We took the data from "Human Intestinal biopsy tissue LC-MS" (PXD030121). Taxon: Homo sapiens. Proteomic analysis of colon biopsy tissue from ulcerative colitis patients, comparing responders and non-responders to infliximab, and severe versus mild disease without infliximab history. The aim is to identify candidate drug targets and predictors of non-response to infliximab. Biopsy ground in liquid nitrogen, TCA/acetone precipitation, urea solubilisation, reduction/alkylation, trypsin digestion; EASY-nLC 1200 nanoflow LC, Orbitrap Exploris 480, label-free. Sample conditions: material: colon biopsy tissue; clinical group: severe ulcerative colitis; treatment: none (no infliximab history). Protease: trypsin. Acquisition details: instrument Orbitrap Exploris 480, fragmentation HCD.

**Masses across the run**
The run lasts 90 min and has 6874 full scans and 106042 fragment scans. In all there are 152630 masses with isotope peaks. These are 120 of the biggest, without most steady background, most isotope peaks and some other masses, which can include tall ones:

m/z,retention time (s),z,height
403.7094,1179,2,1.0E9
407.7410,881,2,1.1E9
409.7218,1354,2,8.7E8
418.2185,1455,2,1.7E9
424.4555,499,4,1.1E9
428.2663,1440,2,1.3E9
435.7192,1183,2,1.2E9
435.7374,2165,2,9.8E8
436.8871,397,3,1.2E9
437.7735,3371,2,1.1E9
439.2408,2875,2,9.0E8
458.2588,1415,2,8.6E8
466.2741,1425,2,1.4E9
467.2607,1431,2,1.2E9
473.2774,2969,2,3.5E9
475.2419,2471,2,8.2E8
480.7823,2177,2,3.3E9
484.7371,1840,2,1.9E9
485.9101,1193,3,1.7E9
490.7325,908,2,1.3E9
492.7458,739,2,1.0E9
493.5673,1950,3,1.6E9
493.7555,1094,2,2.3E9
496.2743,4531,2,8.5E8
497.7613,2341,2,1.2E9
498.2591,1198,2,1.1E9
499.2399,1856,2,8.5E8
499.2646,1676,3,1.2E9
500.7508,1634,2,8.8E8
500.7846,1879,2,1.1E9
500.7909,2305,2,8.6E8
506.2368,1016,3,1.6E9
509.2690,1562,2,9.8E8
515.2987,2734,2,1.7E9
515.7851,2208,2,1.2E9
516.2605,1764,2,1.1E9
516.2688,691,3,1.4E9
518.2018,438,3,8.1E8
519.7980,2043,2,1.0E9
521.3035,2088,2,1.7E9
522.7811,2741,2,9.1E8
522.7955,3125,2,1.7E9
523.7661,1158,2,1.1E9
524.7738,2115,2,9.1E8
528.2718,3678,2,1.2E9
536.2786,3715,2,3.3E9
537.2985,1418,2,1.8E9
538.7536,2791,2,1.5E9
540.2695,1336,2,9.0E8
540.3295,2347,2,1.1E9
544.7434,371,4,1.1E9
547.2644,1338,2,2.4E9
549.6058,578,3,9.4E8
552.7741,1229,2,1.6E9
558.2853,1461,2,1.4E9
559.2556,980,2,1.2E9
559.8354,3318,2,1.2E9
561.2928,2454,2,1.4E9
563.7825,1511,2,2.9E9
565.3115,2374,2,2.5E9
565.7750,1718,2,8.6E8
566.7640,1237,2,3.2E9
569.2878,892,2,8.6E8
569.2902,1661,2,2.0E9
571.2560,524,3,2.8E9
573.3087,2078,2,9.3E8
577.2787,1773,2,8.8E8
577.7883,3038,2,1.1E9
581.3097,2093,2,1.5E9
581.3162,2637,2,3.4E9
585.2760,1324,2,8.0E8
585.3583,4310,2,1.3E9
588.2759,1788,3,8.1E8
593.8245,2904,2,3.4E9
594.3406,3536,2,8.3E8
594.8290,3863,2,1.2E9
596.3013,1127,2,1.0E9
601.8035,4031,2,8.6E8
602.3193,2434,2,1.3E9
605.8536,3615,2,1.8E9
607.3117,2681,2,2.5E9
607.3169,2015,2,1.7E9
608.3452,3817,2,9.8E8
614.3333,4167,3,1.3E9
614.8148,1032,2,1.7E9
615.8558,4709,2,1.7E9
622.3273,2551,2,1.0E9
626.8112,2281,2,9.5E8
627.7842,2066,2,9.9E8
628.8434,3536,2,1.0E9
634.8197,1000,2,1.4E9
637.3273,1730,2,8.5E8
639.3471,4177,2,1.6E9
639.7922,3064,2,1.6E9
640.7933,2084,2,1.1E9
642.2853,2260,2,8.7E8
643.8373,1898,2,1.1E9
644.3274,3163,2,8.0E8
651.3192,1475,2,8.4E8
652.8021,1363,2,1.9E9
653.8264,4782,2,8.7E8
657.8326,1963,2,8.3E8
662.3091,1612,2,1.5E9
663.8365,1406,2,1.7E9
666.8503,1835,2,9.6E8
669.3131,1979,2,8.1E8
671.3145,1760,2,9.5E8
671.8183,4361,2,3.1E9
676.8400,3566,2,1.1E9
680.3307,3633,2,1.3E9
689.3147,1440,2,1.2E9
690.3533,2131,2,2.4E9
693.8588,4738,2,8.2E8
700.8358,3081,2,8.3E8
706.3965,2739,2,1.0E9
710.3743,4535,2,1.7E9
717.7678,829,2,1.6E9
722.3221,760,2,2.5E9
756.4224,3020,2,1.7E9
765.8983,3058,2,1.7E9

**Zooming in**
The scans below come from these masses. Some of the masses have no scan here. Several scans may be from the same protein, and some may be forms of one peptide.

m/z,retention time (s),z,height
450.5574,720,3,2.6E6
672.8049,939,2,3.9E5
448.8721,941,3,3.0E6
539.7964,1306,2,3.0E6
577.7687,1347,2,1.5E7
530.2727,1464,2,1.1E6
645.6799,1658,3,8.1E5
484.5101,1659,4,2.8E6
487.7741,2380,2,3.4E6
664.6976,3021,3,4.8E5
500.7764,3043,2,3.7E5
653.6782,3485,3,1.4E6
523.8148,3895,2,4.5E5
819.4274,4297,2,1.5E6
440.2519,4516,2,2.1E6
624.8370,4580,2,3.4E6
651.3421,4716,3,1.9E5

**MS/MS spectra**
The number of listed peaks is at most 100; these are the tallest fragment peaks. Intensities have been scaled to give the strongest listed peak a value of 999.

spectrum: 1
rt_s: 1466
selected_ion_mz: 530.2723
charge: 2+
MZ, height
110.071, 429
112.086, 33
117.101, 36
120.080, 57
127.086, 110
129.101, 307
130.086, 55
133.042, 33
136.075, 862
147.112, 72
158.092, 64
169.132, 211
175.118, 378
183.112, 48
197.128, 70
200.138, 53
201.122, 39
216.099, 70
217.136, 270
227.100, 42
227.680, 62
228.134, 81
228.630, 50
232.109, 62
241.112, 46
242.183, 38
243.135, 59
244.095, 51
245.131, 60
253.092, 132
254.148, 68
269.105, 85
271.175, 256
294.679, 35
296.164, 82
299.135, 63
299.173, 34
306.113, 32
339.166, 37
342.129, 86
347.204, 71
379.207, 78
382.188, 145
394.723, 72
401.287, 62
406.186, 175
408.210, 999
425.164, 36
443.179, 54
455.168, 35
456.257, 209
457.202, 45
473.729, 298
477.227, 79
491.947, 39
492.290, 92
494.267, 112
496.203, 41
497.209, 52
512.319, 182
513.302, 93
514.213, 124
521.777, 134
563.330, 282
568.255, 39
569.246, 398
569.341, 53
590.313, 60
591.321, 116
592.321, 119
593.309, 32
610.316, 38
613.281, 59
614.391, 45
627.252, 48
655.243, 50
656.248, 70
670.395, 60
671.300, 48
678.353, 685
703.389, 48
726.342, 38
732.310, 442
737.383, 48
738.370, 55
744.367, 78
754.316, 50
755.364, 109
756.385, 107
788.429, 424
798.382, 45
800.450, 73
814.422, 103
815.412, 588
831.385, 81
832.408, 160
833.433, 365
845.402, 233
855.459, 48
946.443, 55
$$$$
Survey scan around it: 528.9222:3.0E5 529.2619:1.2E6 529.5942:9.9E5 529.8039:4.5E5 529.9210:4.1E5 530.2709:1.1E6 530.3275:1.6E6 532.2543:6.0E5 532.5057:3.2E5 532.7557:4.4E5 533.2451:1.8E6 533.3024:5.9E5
Interpreted peaks: [(175.118, "y1"), (379.207, "y3"), (492.290, "y4"), (563.330, "y5"), (678.353, "y6"), (815.412, "y7"), (408.210, "y7 2+"), (946.443, "y8"), (473.729, "y8 2+"), (245.131, "b2"), (382.188, "b3"), (497.209, "b4"), (568.255, "b5"), (158.092, "y1-NH3"), (798.382, "y7-NH3"), (217.136, "a2"), (455.168, "int MHDA"), (110.071, "imm. H"), (112.086, "imm. R-NH3"), (120.080, "imm. F")]
Peptide: IMHDAIGFR - confident, 99%
Source protein: Bis(monoacylglycero)phosphate synthase CLN5 (CLN5, O75503)

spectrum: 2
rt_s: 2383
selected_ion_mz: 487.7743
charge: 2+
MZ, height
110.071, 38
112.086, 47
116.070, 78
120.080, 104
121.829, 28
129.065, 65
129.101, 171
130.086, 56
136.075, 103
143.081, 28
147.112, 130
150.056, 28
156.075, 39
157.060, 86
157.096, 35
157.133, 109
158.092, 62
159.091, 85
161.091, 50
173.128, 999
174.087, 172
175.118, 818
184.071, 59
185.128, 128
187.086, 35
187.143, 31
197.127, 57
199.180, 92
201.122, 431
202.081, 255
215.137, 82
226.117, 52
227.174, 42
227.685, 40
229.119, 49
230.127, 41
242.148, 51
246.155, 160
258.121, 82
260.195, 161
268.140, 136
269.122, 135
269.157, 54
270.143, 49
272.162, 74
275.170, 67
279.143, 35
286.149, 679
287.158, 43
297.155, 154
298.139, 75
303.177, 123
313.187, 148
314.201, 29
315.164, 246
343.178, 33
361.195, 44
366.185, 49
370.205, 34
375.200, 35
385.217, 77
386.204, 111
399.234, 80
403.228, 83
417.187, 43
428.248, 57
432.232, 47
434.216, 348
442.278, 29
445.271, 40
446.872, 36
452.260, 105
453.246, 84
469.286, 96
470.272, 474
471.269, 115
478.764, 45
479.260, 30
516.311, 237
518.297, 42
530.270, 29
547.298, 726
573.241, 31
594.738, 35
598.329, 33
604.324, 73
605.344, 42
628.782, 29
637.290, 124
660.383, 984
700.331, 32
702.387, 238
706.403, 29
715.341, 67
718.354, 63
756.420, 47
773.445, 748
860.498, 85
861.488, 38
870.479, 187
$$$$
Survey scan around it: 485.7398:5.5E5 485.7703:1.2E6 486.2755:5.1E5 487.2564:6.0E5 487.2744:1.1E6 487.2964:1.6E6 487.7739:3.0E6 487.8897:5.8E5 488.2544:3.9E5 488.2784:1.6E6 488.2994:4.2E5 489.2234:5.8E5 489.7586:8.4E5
Interpreted peaks: [(175.118, "y1"), (303.177, "y2"), (434.216, "y3"), (547.298, "y4"), (660.383, "y5"), (860.498, "y7"), (202.081, "b2"), (315.164, "b3"), (428.248, "b4"), (158.092, "y1-NH3"), (286.149, "y2-NH3"), (417.187, "y3-NH3"), (530.270, "y4-NH3"), (184.071, "b2-H2O"), (297.155, "b3-H2O"), (298.139, "b3-NH3"), (174.087, "a2"), (478.764, "precursor-H2O 2+"), (479.260, "precursor-NH3 2+"), (112.086, "imm. R-NH3")]
Peptide: NSLLLMQR - confident, 99%
Source protein: Actin filament-associated protein 1-like 2 (AFAP1L2, Q8N4X5)

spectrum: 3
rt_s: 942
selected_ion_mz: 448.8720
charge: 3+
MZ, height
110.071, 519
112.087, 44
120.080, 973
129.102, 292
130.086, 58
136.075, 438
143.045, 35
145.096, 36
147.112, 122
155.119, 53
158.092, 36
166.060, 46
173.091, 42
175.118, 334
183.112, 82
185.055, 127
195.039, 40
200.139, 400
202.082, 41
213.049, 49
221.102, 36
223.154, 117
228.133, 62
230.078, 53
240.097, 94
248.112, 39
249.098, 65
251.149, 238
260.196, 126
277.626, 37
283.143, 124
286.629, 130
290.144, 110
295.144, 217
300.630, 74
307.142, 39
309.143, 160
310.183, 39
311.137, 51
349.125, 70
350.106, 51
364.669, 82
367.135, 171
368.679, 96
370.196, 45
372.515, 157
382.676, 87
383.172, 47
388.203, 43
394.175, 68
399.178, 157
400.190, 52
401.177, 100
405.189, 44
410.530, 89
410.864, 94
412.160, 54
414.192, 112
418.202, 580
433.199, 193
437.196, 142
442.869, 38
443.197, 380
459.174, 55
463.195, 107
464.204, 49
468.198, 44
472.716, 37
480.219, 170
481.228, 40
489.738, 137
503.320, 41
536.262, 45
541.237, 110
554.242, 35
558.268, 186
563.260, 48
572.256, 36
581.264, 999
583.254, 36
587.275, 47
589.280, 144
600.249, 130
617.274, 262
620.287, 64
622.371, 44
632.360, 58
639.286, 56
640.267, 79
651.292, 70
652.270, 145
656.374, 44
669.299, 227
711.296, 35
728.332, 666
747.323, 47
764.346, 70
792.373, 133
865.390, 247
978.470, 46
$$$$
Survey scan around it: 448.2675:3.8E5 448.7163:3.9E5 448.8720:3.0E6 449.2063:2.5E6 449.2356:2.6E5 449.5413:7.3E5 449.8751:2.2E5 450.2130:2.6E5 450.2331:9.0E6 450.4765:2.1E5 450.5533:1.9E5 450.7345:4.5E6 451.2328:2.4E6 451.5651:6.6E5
Interpreted peaks: [(175.118, "y1"), (290.144, "y2"), (418.202, "y3"), (581.264, "y4"), (728.332, "y5"), (364.669, "y5 2+"), (865.390, "y6"), (433.199, "y6 2+"), (978.470, "y7"), (489.738, "y7 2+"), (558.268, "y8 2+"), (372.515, "y8 3+"), (410.530, "y9 3+"), (230.078, "b2"), (367.135, "b3"), (480.219, "b4"), (617.274, "b5"), (309.143, "b5 2+"), (764.346, "b6"), (382.676, "b6 2+"), (464.204, "b7 2+"), (158.092, "y1-NH3"), (400.190, "y3-H2O"), (401.177, "y3-NH3"), (563.260, "y4-H2O"), (711.296, "y5-NH3"), (481.228, "y7-NH3 2+"), (213.049, "b2-NH3"), (349.125, "b3-H2O"), (350.106, "b3-NH3"), (463.195, "b4-NH3"), (600.249, "b5-NH3"), (300.630, "b5-NH3 2+"), (747.323, "b6-NH3"), (202.082, "a2"), (589.280, "a5"), (442.869, "precursor-H2O 3+"), (443.197, "precursor-NH3 3+"), (223.154, "int HL-CO"), (251.149, "int HL"), (283.143, "int FY-CO"), (311.137, "int FY"), (110.071, "imm. H"), (112.087, "imm. R-NH3"), (120.080, "imm. F"), (136.075, "imm. Y"), (410.864, "y9 3+ M+1")]
Peptide: DNHLHFYQDR - confident, 99%
Source protein: Actin filament-associated protein 1-like 2 (AFAP1L2, Q8N4X5)

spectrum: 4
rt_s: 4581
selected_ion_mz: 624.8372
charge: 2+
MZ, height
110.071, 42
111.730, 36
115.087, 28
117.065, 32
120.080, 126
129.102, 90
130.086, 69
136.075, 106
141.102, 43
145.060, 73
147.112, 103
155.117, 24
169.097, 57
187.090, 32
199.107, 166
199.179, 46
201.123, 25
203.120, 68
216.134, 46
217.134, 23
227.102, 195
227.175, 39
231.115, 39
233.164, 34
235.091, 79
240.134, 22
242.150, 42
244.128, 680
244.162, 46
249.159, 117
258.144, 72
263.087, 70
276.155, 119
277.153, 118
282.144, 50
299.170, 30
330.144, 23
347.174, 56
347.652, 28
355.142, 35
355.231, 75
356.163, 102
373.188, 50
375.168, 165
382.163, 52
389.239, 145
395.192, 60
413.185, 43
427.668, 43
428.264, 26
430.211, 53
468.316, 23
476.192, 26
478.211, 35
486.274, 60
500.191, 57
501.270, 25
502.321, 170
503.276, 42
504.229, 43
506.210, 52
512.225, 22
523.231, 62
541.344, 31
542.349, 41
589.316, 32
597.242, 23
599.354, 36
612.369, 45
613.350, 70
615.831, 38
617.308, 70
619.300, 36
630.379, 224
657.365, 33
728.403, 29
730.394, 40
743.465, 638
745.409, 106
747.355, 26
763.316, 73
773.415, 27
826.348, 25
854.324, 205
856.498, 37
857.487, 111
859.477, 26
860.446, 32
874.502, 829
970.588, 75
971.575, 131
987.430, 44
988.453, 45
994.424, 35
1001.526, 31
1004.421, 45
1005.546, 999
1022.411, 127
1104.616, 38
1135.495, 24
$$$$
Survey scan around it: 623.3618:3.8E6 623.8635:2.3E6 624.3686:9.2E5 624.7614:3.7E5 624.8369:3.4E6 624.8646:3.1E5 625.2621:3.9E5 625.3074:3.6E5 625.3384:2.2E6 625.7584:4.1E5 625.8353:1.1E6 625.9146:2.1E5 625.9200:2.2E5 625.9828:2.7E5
Interpreted peaks: [(147.112, "y1"), (276.155, "y2"), (389.239, "y3"), (502.321, "y4"), (630.379, "y5"), (743.465, "y6"), (874.502, "y7"), (1005.546, "y8"), (503.276, "y8 2+"), (1104.616, "y9"), (145.060, "b2"), (244.128, "b3"), (375.168, "b4"), (506.210, "b5"), (619.300, "b6"), (747.355, "b7"), (129.102, "y1-H2O"), (130.086, "y1-NH3"), (258.144, "y2-H2O"), (612.369, "y5-H2O"), (613.350, "y5-NH3"), (856.498, "y7-H2O"), (857.487, "y7-NH3"), (117.065, "a2"), (216.134, "a3"), (347.174, "a4"), (478.211, "a5"), (615.831, "precursor-H2O 2+"), (199.179, "int LL-CO"), (203.120, "int VM-CO"), (227.175, "int LL"), (231.115, "int VM"), (235.091, "int MM-CO"), (242.150, "int LQ"), (263.087, "int MM"), (355.231, "int LQL"), (373.188, "int MLQ"), (468.316, "int LQLL"), (486.274, "int MLQL"), (504.229, "int MMLQ")]
Peptide: SGVMMLQLLEK - confident, 99%
Source protein: Ethylmalonyl-CoA decarboxylase (ECHDC1, Q9NTX5)

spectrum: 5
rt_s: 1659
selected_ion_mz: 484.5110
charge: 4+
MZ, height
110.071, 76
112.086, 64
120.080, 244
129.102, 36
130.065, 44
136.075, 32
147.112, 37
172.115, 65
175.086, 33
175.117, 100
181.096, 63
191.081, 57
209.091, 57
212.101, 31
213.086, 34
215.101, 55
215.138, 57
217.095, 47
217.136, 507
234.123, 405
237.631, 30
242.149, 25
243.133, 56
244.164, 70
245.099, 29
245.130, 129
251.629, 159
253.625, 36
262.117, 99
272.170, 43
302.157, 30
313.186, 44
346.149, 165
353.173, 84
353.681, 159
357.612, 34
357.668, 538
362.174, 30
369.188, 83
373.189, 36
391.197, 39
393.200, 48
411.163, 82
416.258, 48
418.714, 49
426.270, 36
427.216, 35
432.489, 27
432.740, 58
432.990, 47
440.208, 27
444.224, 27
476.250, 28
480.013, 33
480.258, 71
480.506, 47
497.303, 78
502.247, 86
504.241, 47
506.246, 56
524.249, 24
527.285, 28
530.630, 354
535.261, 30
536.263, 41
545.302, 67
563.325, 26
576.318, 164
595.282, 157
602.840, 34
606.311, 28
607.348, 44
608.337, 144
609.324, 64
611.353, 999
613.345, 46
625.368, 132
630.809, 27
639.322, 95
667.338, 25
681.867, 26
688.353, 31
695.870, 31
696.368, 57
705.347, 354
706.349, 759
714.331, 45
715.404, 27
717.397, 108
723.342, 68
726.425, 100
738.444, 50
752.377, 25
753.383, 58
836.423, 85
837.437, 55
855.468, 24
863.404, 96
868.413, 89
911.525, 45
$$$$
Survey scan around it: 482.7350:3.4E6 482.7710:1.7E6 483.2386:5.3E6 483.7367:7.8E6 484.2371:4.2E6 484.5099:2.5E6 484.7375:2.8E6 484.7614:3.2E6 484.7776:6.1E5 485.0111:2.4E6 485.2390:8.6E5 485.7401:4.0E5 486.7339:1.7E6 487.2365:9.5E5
Interpreted peaks: [(175.117, "y1"), (416.258, "y3"), (545.302, "y4"), (715.404, "y6"), (911.525, "y8"), (611.353, "y11 2+"), (717.397, "y13 2+"), (530.630, "y14 3+"), (576.318, "y15 3+"), (432.489, "y15 4+"), (209.091, "b2"), (346.149, "b3"), (502.247, "b4"), (251.629, "b4 2+"), (714.331, "b6"), (357.668, "b6 2+"), (868.413, "b8"), (639.322, "b12 2+"), (695.870, "b13 2+"), (527.285, "y4-H2O"), (602.840, "y11-NH3 2+"), (855.468, "y15-NH3 2+"), (191.081, "b2-H2O"), (504.241, "b9-NH3 2+"), (630.809, "b12-NH3 2+"), (181.096, "a2"), (480.013, "precursor-H2O 4+"), (480.258, "precursor-NH3 4+"), (369.188, "int RPD"), (506.246, "int HRPD"), (110.071, "imm. H"), (112.086, "imm. R-NH3"), (480.506, "precursor-NH3 4+ M+1")]
Peptide: [Gln->pyro-Glu]-QPHRPDPGRPVGLEQLR - confident, 99%
Source protein: Acireductone dioxygenase (ADI1, Q9BV57)

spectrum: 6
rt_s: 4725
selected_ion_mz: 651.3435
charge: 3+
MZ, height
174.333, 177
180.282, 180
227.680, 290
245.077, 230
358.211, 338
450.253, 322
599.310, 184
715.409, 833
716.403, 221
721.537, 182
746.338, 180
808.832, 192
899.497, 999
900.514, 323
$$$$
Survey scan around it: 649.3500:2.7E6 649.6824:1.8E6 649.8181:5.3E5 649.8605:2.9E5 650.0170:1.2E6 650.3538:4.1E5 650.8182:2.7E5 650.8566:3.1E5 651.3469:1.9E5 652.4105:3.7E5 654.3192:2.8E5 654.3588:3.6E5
Interpreted peaks: [(715.409, "y6"), (358.211, "y6 2+"), (899.497, "y8"), (450.253, "y8 2+"), (245.077, "b2"), (746.338, "b7")]
Peptide: EDVPTFGPPLPSPPVFQK - possible, 60%
Source protein: Rap1 GTPase-activating protein 2 (RAP1GAP2, Q684P5), if the peptide is right

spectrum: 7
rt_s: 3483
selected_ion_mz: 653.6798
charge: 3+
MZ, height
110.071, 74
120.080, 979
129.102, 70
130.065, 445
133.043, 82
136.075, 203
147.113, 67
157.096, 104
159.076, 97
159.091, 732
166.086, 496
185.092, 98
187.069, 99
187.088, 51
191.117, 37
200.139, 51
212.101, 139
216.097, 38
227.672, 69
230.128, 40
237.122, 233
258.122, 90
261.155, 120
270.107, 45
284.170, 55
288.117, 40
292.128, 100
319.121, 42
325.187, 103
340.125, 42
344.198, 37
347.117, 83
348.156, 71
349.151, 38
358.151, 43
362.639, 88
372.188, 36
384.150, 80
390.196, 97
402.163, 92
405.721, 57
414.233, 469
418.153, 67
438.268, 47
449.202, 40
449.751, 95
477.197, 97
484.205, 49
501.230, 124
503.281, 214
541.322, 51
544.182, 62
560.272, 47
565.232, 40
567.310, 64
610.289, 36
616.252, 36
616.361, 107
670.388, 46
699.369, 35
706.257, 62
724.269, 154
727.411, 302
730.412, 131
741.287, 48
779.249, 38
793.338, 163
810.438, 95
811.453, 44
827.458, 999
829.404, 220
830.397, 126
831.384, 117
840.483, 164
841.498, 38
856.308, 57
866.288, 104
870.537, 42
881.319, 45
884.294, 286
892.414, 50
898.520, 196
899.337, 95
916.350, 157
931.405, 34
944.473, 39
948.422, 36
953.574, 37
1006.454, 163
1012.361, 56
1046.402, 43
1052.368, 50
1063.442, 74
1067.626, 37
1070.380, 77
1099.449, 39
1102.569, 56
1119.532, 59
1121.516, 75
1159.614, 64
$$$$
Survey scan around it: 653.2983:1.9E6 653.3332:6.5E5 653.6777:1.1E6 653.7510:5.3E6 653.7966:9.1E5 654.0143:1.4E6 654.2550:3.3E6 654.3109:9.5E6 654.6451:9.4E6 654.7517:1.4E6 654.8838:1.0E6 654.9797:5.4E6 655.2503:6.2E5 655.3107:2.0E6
Interpreted peaks: [(147.113, "y1"), (284.170, "y2"), (670.388, "y6"), (727.411, "y7"), (840.483, "y8"), (953.574, "y9"), (1067.626, "y10"), (340.125, "b3"), (565.232, "b5"), (793.338, "b7"), (892.414, "b8"), (1006.454, "b9"), (1119.532, "b10"), (560.272, "b10 2+"), (129.102, "y1-H2O"), (110.071, "imm. H")]
Peptide: DHSPQLDVNLLGSSVIHK - probable, 90%
Source protein: Actin filament-associated protein 1-like 2 (AFAP1L2, Q8N4X5)
Probable co-eluting peptide: DATNVGDEGGFAPNILENK (3+, m/z 654.31): b2 187.069, y2 261.155, b3 288.117, y3 390.196, b4 402.163, b5 501.230, y4 503.281, y5 616.361, y7 827.458

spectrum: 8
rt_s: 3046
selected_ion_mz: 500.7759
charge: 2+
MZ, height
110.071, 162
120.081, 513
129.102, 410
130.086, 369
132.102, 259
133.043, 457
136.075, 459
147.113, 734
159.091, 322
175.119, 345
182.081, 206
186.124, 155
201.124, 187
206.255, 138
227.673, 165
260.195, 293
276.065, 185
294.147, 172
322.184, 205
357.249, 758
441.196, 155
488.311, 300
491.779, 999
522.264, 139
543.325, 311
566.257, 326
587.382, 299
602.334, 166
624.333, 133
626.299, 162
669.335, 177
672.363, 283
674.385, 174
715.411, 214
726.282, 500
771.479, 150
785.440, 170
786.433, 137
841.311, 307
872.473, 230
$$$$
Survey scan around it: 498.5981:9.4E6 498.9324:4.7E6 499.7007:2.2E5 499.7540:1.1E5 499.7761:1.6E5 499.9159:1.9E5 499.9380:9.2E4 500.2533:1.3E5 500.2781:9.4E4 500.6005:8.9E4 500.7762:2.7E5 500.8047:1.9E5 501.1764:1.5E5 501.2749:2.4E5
Interpreted peaks: [(147.113, "y1"), (260.195, "y2"), (357.249, "y3"), (543.325, "y4"), (672.363, "y5"), (785.440, "y6"), (872.473, "y7"), (129.102, "y1-H2O"), (130.086, "y1-NH3"), (441.196, "b4-NH3"), (626.299, "b5-H2O"), (491.779, "precursor-H2O 2+"), (201.124, "int SI"), (159.091, "imm. W")]
Peptide: QSIEWPLK - confident, 99%
Source protein: ATPase family gene 2 protein homolog B (AFG2B, Q9BVQ7)

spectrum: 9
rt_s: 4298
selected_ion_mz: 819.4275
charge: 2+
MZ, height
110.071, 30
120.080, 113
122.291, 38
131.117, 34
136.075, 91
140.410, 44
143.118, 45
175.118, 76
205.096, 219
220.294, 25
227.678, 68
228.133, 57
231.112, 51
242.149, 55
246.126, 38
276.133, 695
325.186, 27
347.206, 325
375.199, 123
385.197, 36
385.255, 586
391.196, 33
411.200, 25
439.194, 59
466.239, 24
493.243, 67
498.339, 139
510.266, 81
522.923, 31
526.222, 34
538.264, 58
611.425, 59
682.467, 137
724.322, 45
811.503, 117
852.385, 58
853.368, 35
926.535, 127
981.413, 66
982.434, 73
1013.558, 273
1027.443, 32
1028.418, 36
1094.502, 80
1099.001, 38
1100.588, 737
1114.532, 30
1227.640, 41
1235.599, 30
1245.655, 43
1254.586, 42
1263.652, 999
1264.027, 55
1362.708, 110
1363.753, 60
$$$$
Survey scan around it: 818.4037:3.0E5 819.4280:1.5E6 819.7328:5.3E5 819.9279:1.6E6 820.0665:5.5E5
Interpreted peaks: [(175.118, "y1"), (385.255, "y3"), (498.339, "y4"), (611.425, "y5"), (682.467, "y6"), (811.503, "y7"), (926.535, "y8"), (1013.558, "y9"), (1100.588, "y10"), (1263.652, "y11"), (1362.708, "y12"), (205.096, "b2"), (276.133, "b3"), (375.199, "b4"), (538.264, "b5"), (1027.443, "b10"), (1245.655, "y11-H2O"), (1235.599, "b12-H2O"), (347.206, "a4"), (510.266, "a5"), (228.133, "int GAV"), (391.196, "int GAVY"), (120.080, "imm. F"), (136.075, "imm. Y")]
Peptide: FGAVYSSDEALIPIR - confident, 99%
Source protein: Caspase-10 (CASP10, Q92851)

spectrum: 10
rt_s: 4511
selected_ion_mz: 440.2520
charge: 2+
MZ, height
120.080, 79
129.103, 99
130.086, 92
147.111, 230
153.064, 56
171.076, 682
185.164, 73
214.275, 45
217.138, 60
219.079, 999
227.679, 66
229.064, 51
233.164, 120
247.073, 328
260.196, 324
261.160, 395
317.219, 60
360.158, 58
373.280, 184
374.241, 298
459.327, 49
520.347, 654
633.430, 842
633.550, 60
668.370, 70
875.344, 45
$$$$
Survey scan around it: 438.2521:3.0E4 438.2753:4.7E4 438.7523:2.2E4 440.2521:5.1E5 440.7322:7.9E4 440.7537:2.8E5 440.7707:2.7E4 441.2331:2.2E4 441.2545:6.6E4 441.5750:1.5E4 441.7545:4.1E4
Interpreted peaks: [(147.111, "y1"), (260.196, "y2"), (373.280, "y3"), (520.347, "y4"), (633.430, "y5"), (317.219, "y5 2+"), (247.073, "b2"), (360.158, "b3"), (129.103, "y1-H2O"), (130.086, "y1-NH3"), (229.064, "b2-H2O"), (219.079, "a2"), (233.164, "int IF-CO"), (261.160, "int IF"), (374.241, "int IFL"), (120.080, "imm. F")]
Peptide: DMIFLLK - confident, 99%
Source protein: Caspase-10 (CASP10, Q92851)

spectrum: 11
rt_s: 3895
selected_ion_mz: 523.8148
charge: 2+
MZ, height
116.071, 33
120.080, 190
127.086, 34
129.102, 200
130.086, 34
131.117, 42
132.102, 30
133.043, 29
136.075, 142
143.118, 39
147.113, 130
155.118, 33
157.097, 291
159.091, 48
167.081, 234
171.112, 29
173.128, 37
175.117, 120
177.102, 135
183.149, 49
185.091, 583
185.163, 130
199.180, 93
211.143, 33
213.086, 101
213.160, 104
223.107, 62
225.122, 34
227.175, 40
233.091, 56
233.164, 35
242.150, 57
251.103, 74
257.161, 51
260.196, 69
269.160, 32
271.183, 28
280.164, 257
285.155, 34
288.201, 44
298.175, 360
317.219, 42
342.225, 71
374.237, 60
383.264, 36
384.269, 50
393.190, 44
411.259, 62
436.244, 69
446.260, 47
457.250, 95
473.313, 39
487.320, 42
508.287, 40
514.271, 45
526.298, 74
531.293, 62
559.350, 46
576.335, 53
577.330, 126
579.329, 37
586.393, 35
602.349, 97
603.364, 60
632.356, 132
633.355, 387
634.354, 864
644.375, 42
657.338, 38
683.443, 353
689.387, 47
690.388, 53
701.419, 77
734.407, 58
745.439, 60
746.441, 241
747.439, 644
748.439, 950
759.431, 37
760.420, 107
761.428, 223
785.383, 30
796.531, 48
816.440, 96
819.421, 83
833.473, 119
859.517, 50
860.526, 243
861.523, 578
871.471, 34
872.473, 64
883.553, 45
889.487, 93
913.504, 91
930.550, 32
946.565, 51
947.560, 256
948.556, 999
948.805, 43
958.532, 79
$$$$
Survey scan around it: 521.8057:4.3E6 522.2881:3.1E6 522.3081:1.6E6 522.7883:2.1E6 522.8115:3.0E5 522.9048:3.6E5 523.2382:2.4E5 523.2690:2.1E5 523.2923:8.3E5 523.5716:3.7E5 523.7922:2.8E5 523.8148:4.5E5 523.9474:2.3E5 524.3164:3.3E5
Interpreted peaks: [(147.113, "y1"), (260.196, "y2"), (374.237, "y3"), (473.313, "y4"), (586.393, "y5"), (683.443, "y6"), (342.225, "y6 2+"), (796.531, "y7"), (883.553, "y8"), (251.103, "b2"), (129.102, "y1-H2O"), (130.086, "y1-NH3"), (233.091, "b2-H2O"), (223.107, "a2"), (136.075, "imm. Y")]
Peptide: YSLPIVNLK - probable, 90%
Source protein: Collagen alpha-1(XV) chain (COL15A1, P39059)

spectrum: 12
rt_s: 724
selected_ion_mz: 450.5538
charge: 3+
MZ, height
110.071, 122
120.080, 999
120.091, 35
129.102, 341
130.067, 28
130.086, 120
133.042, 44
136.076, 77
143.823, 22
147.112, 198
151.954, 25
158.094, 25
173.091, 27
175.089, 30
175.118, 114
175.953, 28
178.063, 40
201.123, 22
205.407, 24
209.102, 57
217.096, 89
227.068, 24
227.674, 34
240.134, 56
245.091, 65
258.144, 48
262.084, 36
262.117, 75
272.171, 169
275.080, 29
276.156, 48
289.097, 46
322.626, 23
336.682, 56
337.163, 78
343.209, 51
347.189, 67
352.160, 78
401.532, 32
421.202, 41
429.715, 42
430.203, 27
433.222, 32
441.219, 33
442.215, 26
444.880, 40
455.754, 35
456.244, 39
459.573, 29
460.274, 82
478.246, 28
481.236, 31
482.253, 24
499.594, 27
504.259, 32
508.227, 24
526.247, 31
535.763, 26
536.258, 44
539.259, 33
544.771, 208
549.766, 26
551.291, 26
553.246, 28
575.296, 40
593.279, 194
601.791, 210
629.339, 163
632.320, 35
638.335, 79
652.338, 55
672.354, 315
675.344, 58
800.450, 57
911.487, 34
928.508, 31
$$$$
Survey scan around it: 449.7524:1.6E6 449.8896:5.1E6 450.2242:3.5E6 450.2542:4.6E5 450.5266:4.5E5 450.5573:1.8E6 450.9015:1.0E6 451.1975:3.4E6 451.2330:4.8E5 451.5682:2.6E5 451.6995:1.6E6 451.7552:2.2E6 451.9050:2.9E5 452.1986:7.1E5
Interpreted peaks: [(147.112, "y1"), (276.156, "y2"), (347.189, "y3"), (460.274, "y4"), (575.296, "y5"), (672.354, "y6"), (336.682, "y6 2+"), (800.450, "y7"), (928.508, "y8"), (544.771, "y9 2+"), (601.791, "y10 2+"), (401.532, "y10 3+"), (262.117, "b2"), (129.102, "y1-H2O"), (130.086, "y1-NH3"), (258.144, "y2-H2O"), (130.067, "y2-NH3 2+"), (911.487, "y8-NH3"), (455.754, "y8-H2O 2+"), (456.244, "y8-NH3 2+"), (535.763, "y9-H2O 2+"), (536.258, "y9-NH3 2+"), (245.091, "b2-NH3"), (444.880, "precursor-NH3 3+"), (275.080, "int NC[Carbamidomethyl]"), (289.097, "int C[Carbamidomethyl]Q"), (526.247, "int PDIAE"), (120.080, "imm. F"), (133.042, "imm. C(cam)")]
Peptide: FNC[Carbamidomethyl]QKPDIAEK - confident, 99%
Source protein: Actin filament-associated protein 1-like 2 (AFAP1L2, Q8N4X5)

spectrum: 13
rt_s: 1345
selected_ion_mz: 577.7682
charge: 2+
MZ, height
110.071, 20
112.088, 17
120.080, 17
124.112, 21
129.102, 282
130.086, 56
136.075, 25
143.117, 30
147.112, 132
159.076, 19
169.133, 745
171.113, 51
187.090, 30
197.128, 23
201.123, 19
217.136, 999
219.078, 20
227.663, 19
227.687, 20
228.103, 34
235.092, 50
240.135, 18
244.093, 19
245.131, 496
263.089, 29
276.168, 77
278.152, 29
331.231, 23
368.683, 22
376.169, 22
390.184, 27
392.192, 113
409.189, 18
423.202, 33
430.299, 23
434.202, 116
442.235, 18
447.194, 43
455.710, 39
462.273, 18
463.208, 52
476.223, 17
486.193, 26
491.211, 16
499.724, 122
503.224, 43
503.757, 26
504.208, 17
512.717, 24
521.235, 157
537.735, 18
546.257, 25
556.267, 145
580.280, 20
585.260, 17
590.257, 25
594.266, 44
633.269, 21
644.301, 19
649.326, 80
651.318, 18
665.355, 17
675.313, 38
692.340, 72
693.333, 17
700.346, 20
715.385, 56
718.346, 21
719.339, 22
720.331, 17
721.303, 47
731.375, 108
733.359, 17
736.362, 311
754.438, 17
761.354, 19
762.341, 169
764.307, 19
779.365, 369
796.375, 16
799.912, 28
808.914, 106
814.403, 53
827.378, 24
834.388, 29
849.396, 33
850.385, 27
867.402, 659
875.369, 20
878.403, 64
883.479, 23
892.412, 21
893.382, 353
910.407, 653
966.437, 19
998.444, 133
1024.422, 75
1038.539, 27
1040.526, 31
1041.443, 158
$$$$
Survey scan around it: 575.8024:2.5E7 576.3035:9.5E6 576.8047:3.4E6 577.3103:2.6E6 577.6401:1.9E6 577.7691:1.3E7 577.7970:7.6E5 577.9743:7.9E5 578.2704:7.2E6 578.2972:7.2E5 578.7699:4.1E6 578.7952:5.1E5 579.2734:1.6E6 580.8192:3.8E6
Interpreted peaks: [(147.112, "y1"), (278.152, "y2"), (392.192, "y3"), (521.235, "y4"), (692.340, "y5"), (779.365, "y6"), (390.184, "y6 2+"), (910.407, "y7"), (455.710, "y7 2+"), (1041.443, "y8"), (245.131, "b2"), (376.169, "b3"), (463.208, "b4"), (129.102, "y1-H2O"), (130.086, "y1-NH3"), (503.224, "y4-H2O"), (504.208, "y4-NH3"), (675.313, "y5-NH3"), (761.354, "y6-H2O"), (762.341, "y6-NH3"), (893.382, "y7-NH3"), (447.194, "y7-NH3 2+"), (1024.422, "y8-NH3"), (512.717, "y8-NH3 2+"), (217.136, "a2"), (219.078, "int MS"), (235.092, "int MM-CO"), (244.093, "int EN"), (263.089, "int MM")]
Peptide: LMMSK[Carbamyl]ENMK - probable, 90%
Source protein: Ubiquitin-conjugating enzyme E2 variant 2 (UBE2V2, Q15819) (or a close relative)

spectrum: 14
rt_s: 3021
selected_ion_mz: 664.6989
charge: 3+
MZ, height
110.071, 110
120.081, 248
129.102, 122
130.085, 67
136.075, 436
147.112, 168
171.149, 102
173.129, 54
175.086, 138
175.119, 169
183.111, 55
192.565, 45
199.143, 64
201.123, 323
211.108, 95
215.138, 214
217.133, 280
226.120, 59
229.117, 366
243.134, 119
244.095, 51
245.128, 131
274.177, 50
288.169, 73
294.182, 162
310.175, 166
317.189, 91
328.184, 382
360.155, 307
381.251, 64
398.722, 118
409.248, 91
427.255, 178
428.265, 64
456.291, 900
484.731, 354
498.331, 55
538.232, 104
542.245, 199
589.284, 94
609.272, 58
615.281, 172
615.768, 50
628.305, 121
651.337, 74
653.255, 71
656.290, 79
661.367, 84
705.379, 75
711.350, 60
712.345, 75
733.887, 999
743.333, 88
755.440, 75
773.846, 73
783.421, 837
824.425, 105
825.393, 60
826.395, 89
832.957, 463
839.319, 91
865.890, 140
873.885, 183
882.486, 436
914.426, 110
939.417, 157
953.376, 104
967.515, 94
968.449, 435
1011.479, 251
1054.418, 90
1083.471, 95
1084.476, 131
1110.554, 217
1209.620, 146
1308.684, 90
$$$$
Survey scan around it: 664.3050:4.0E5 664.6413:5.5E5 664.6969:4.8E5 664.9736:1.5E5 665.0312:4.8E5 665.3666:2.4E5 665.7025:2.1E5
Interpreted peaks: [(175.119, "y1"), (456.291, "y4"), (967.515, "y9"), (705.379, "y13 2+"), (733.887, "y14 2+"), (783.421, "y15 2+"), (832.957, "y16 2+"), (882.486, "y17 2+"), (229.117, "b2"), (328.184, "b3"), (427.255, "b4"), (1308.684, "b13"), (211.108, "b2-H2O"), (310.175, "b3-H2O"), (409.248, "b4-H2O"), (201.123, "a2"), (171.149, "int VV-CO"), (199.143, "int VV")]
Peptide: EVVVVGATNRPDALDPALR - confident, 99%
Source protein: ATPase family gene 2 protein homolog B (AFG2B, Q9BVQ7)

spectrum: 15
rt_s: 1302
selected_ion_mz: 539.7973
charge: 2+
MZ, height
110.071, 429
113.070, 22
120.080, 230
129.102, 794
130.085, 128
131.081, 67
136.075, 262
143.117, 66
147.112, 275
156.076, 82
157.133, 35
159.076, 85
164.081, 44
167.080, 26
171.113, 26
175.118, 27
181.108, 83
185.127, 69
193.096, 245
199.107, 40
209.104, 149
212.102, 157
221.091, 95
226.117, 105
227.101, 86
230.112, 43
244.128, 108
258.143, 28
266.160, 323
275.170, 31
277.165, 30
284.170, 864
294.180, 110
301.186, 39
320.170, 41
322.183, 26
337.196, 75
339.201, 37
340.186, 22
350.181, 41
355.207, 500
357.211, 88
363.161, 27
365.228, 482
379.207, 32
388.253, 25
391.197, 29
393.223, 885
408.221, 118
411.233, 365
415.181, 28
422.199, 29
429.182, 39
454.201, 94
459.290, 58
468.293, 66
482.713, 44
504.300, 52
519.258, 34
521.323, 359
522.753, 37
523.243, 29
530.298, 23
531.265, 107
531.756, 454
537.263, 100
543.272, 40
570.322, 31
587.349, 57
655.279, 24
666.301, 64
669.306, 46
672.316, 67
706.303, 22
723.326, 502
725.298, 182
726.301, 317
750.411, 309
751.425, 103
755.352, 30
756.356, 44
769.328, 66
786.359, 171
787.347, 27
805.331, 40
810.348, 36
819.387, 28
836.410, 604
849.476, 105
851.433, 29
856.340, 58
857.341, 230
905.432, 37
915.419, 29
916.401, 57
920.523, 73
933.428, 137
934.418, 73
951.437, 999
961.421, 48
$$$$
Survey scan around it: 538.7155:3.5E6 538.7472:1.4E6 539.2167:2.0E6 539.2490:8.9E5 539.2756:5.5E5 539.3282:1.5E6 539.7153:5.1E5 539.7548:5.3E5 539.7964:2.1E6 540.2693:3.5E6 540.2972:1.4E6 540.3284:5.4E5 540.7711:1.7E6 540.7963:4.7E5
Interpreted peaks: [(147.112, "y1"), (275.170, "y2"), (388.253, "y3"), (459.290, "y4"), (587.349, "y5"), (294.180, "y5 2+"), (750.411, "y6"), (849.476, "y7"), (920.523, "y8"), (159.076, "b2"), (230.112, "b3"), (129.102, "y1-H2O"), (130.085, "y1-NH3"), (258.143, "y2-NH3"), (570.322, "y5-NH3"), (212.102, "b3-H2O"), (131.081, "a2"), (136.075, "imm. Y")]
Peptide: ASAVYQALQK - probable, 90%
Source protein: Lysophospholipase-like protein 1 (LYPLAL1, Q5VWZ2)

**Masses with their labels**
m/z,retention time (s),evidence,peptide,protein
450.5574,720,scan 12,FNC[Carbamidomethyl]QKPDIAEK,AFAP1L2
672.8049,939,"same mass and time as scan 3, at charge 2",DNHLHFYQDR,AFAP1L2
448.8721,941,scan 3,DNHLHFYQDR,AFAP1L2
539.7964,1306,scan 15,ASAVYQALQK,LYPLAL1
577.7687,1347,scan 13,LMMSK[Carbamyl]ENMK,UBE2V2 (or a close relative)
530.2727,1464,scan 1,IMHDAIGFR,CLN5
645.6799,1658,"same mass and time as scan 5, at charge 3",[Gln->pyro-Glu]-QPHRPDPGRPVGLEQLR,ADI1
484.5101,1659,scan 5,[Gln->pyro-Glu]-QPHRPDPGRPVGLEQLR,ADI1
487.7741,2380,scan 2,NSLLLMQR,AFAP1L2
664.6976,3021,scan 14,EVVVVGATNRPDALDPALR,AFG2B
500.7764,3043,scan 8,QSIEWPLK,AFG2B
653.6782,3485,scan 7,DHSPQLDVNLLGSSVIHK,AFAP1L2
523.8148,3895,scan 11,YSLPIVNLK,COL15A1
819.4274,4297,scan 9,FGAVYSSDEALIPIR,CASP10
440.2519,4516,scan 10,DMIFLLK,CASP10
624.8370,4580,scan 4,SGVMMLQLLEK,ECHDC1
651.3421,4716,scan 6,EDVPTFGPPLPSPPVFQK (uncertain),"RAP1GAP2, if the peptide is right"

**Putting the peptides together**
- Scans 2, 3, 7 and 12: 4 peptides of Actin filament-associated protein 1-like 2 (AFAP1L2, Q8N4X5). These scans cover residues 211-228, 290-300, 377-386 and 474-481 of its 818 residues.
- Scans 8 and 14: 2 peptides of ATPase family gene 2 protein homolog B (AFG2B, Q9BVQ7). These scans cover residues 337-355 and 478-485 of its 753 residues.
- Scans 9 and 10: 2 peptides of Caspase-10 (CASP10, Q92851). These scans cover residues 133-139 and 361-375 of its 521 residues.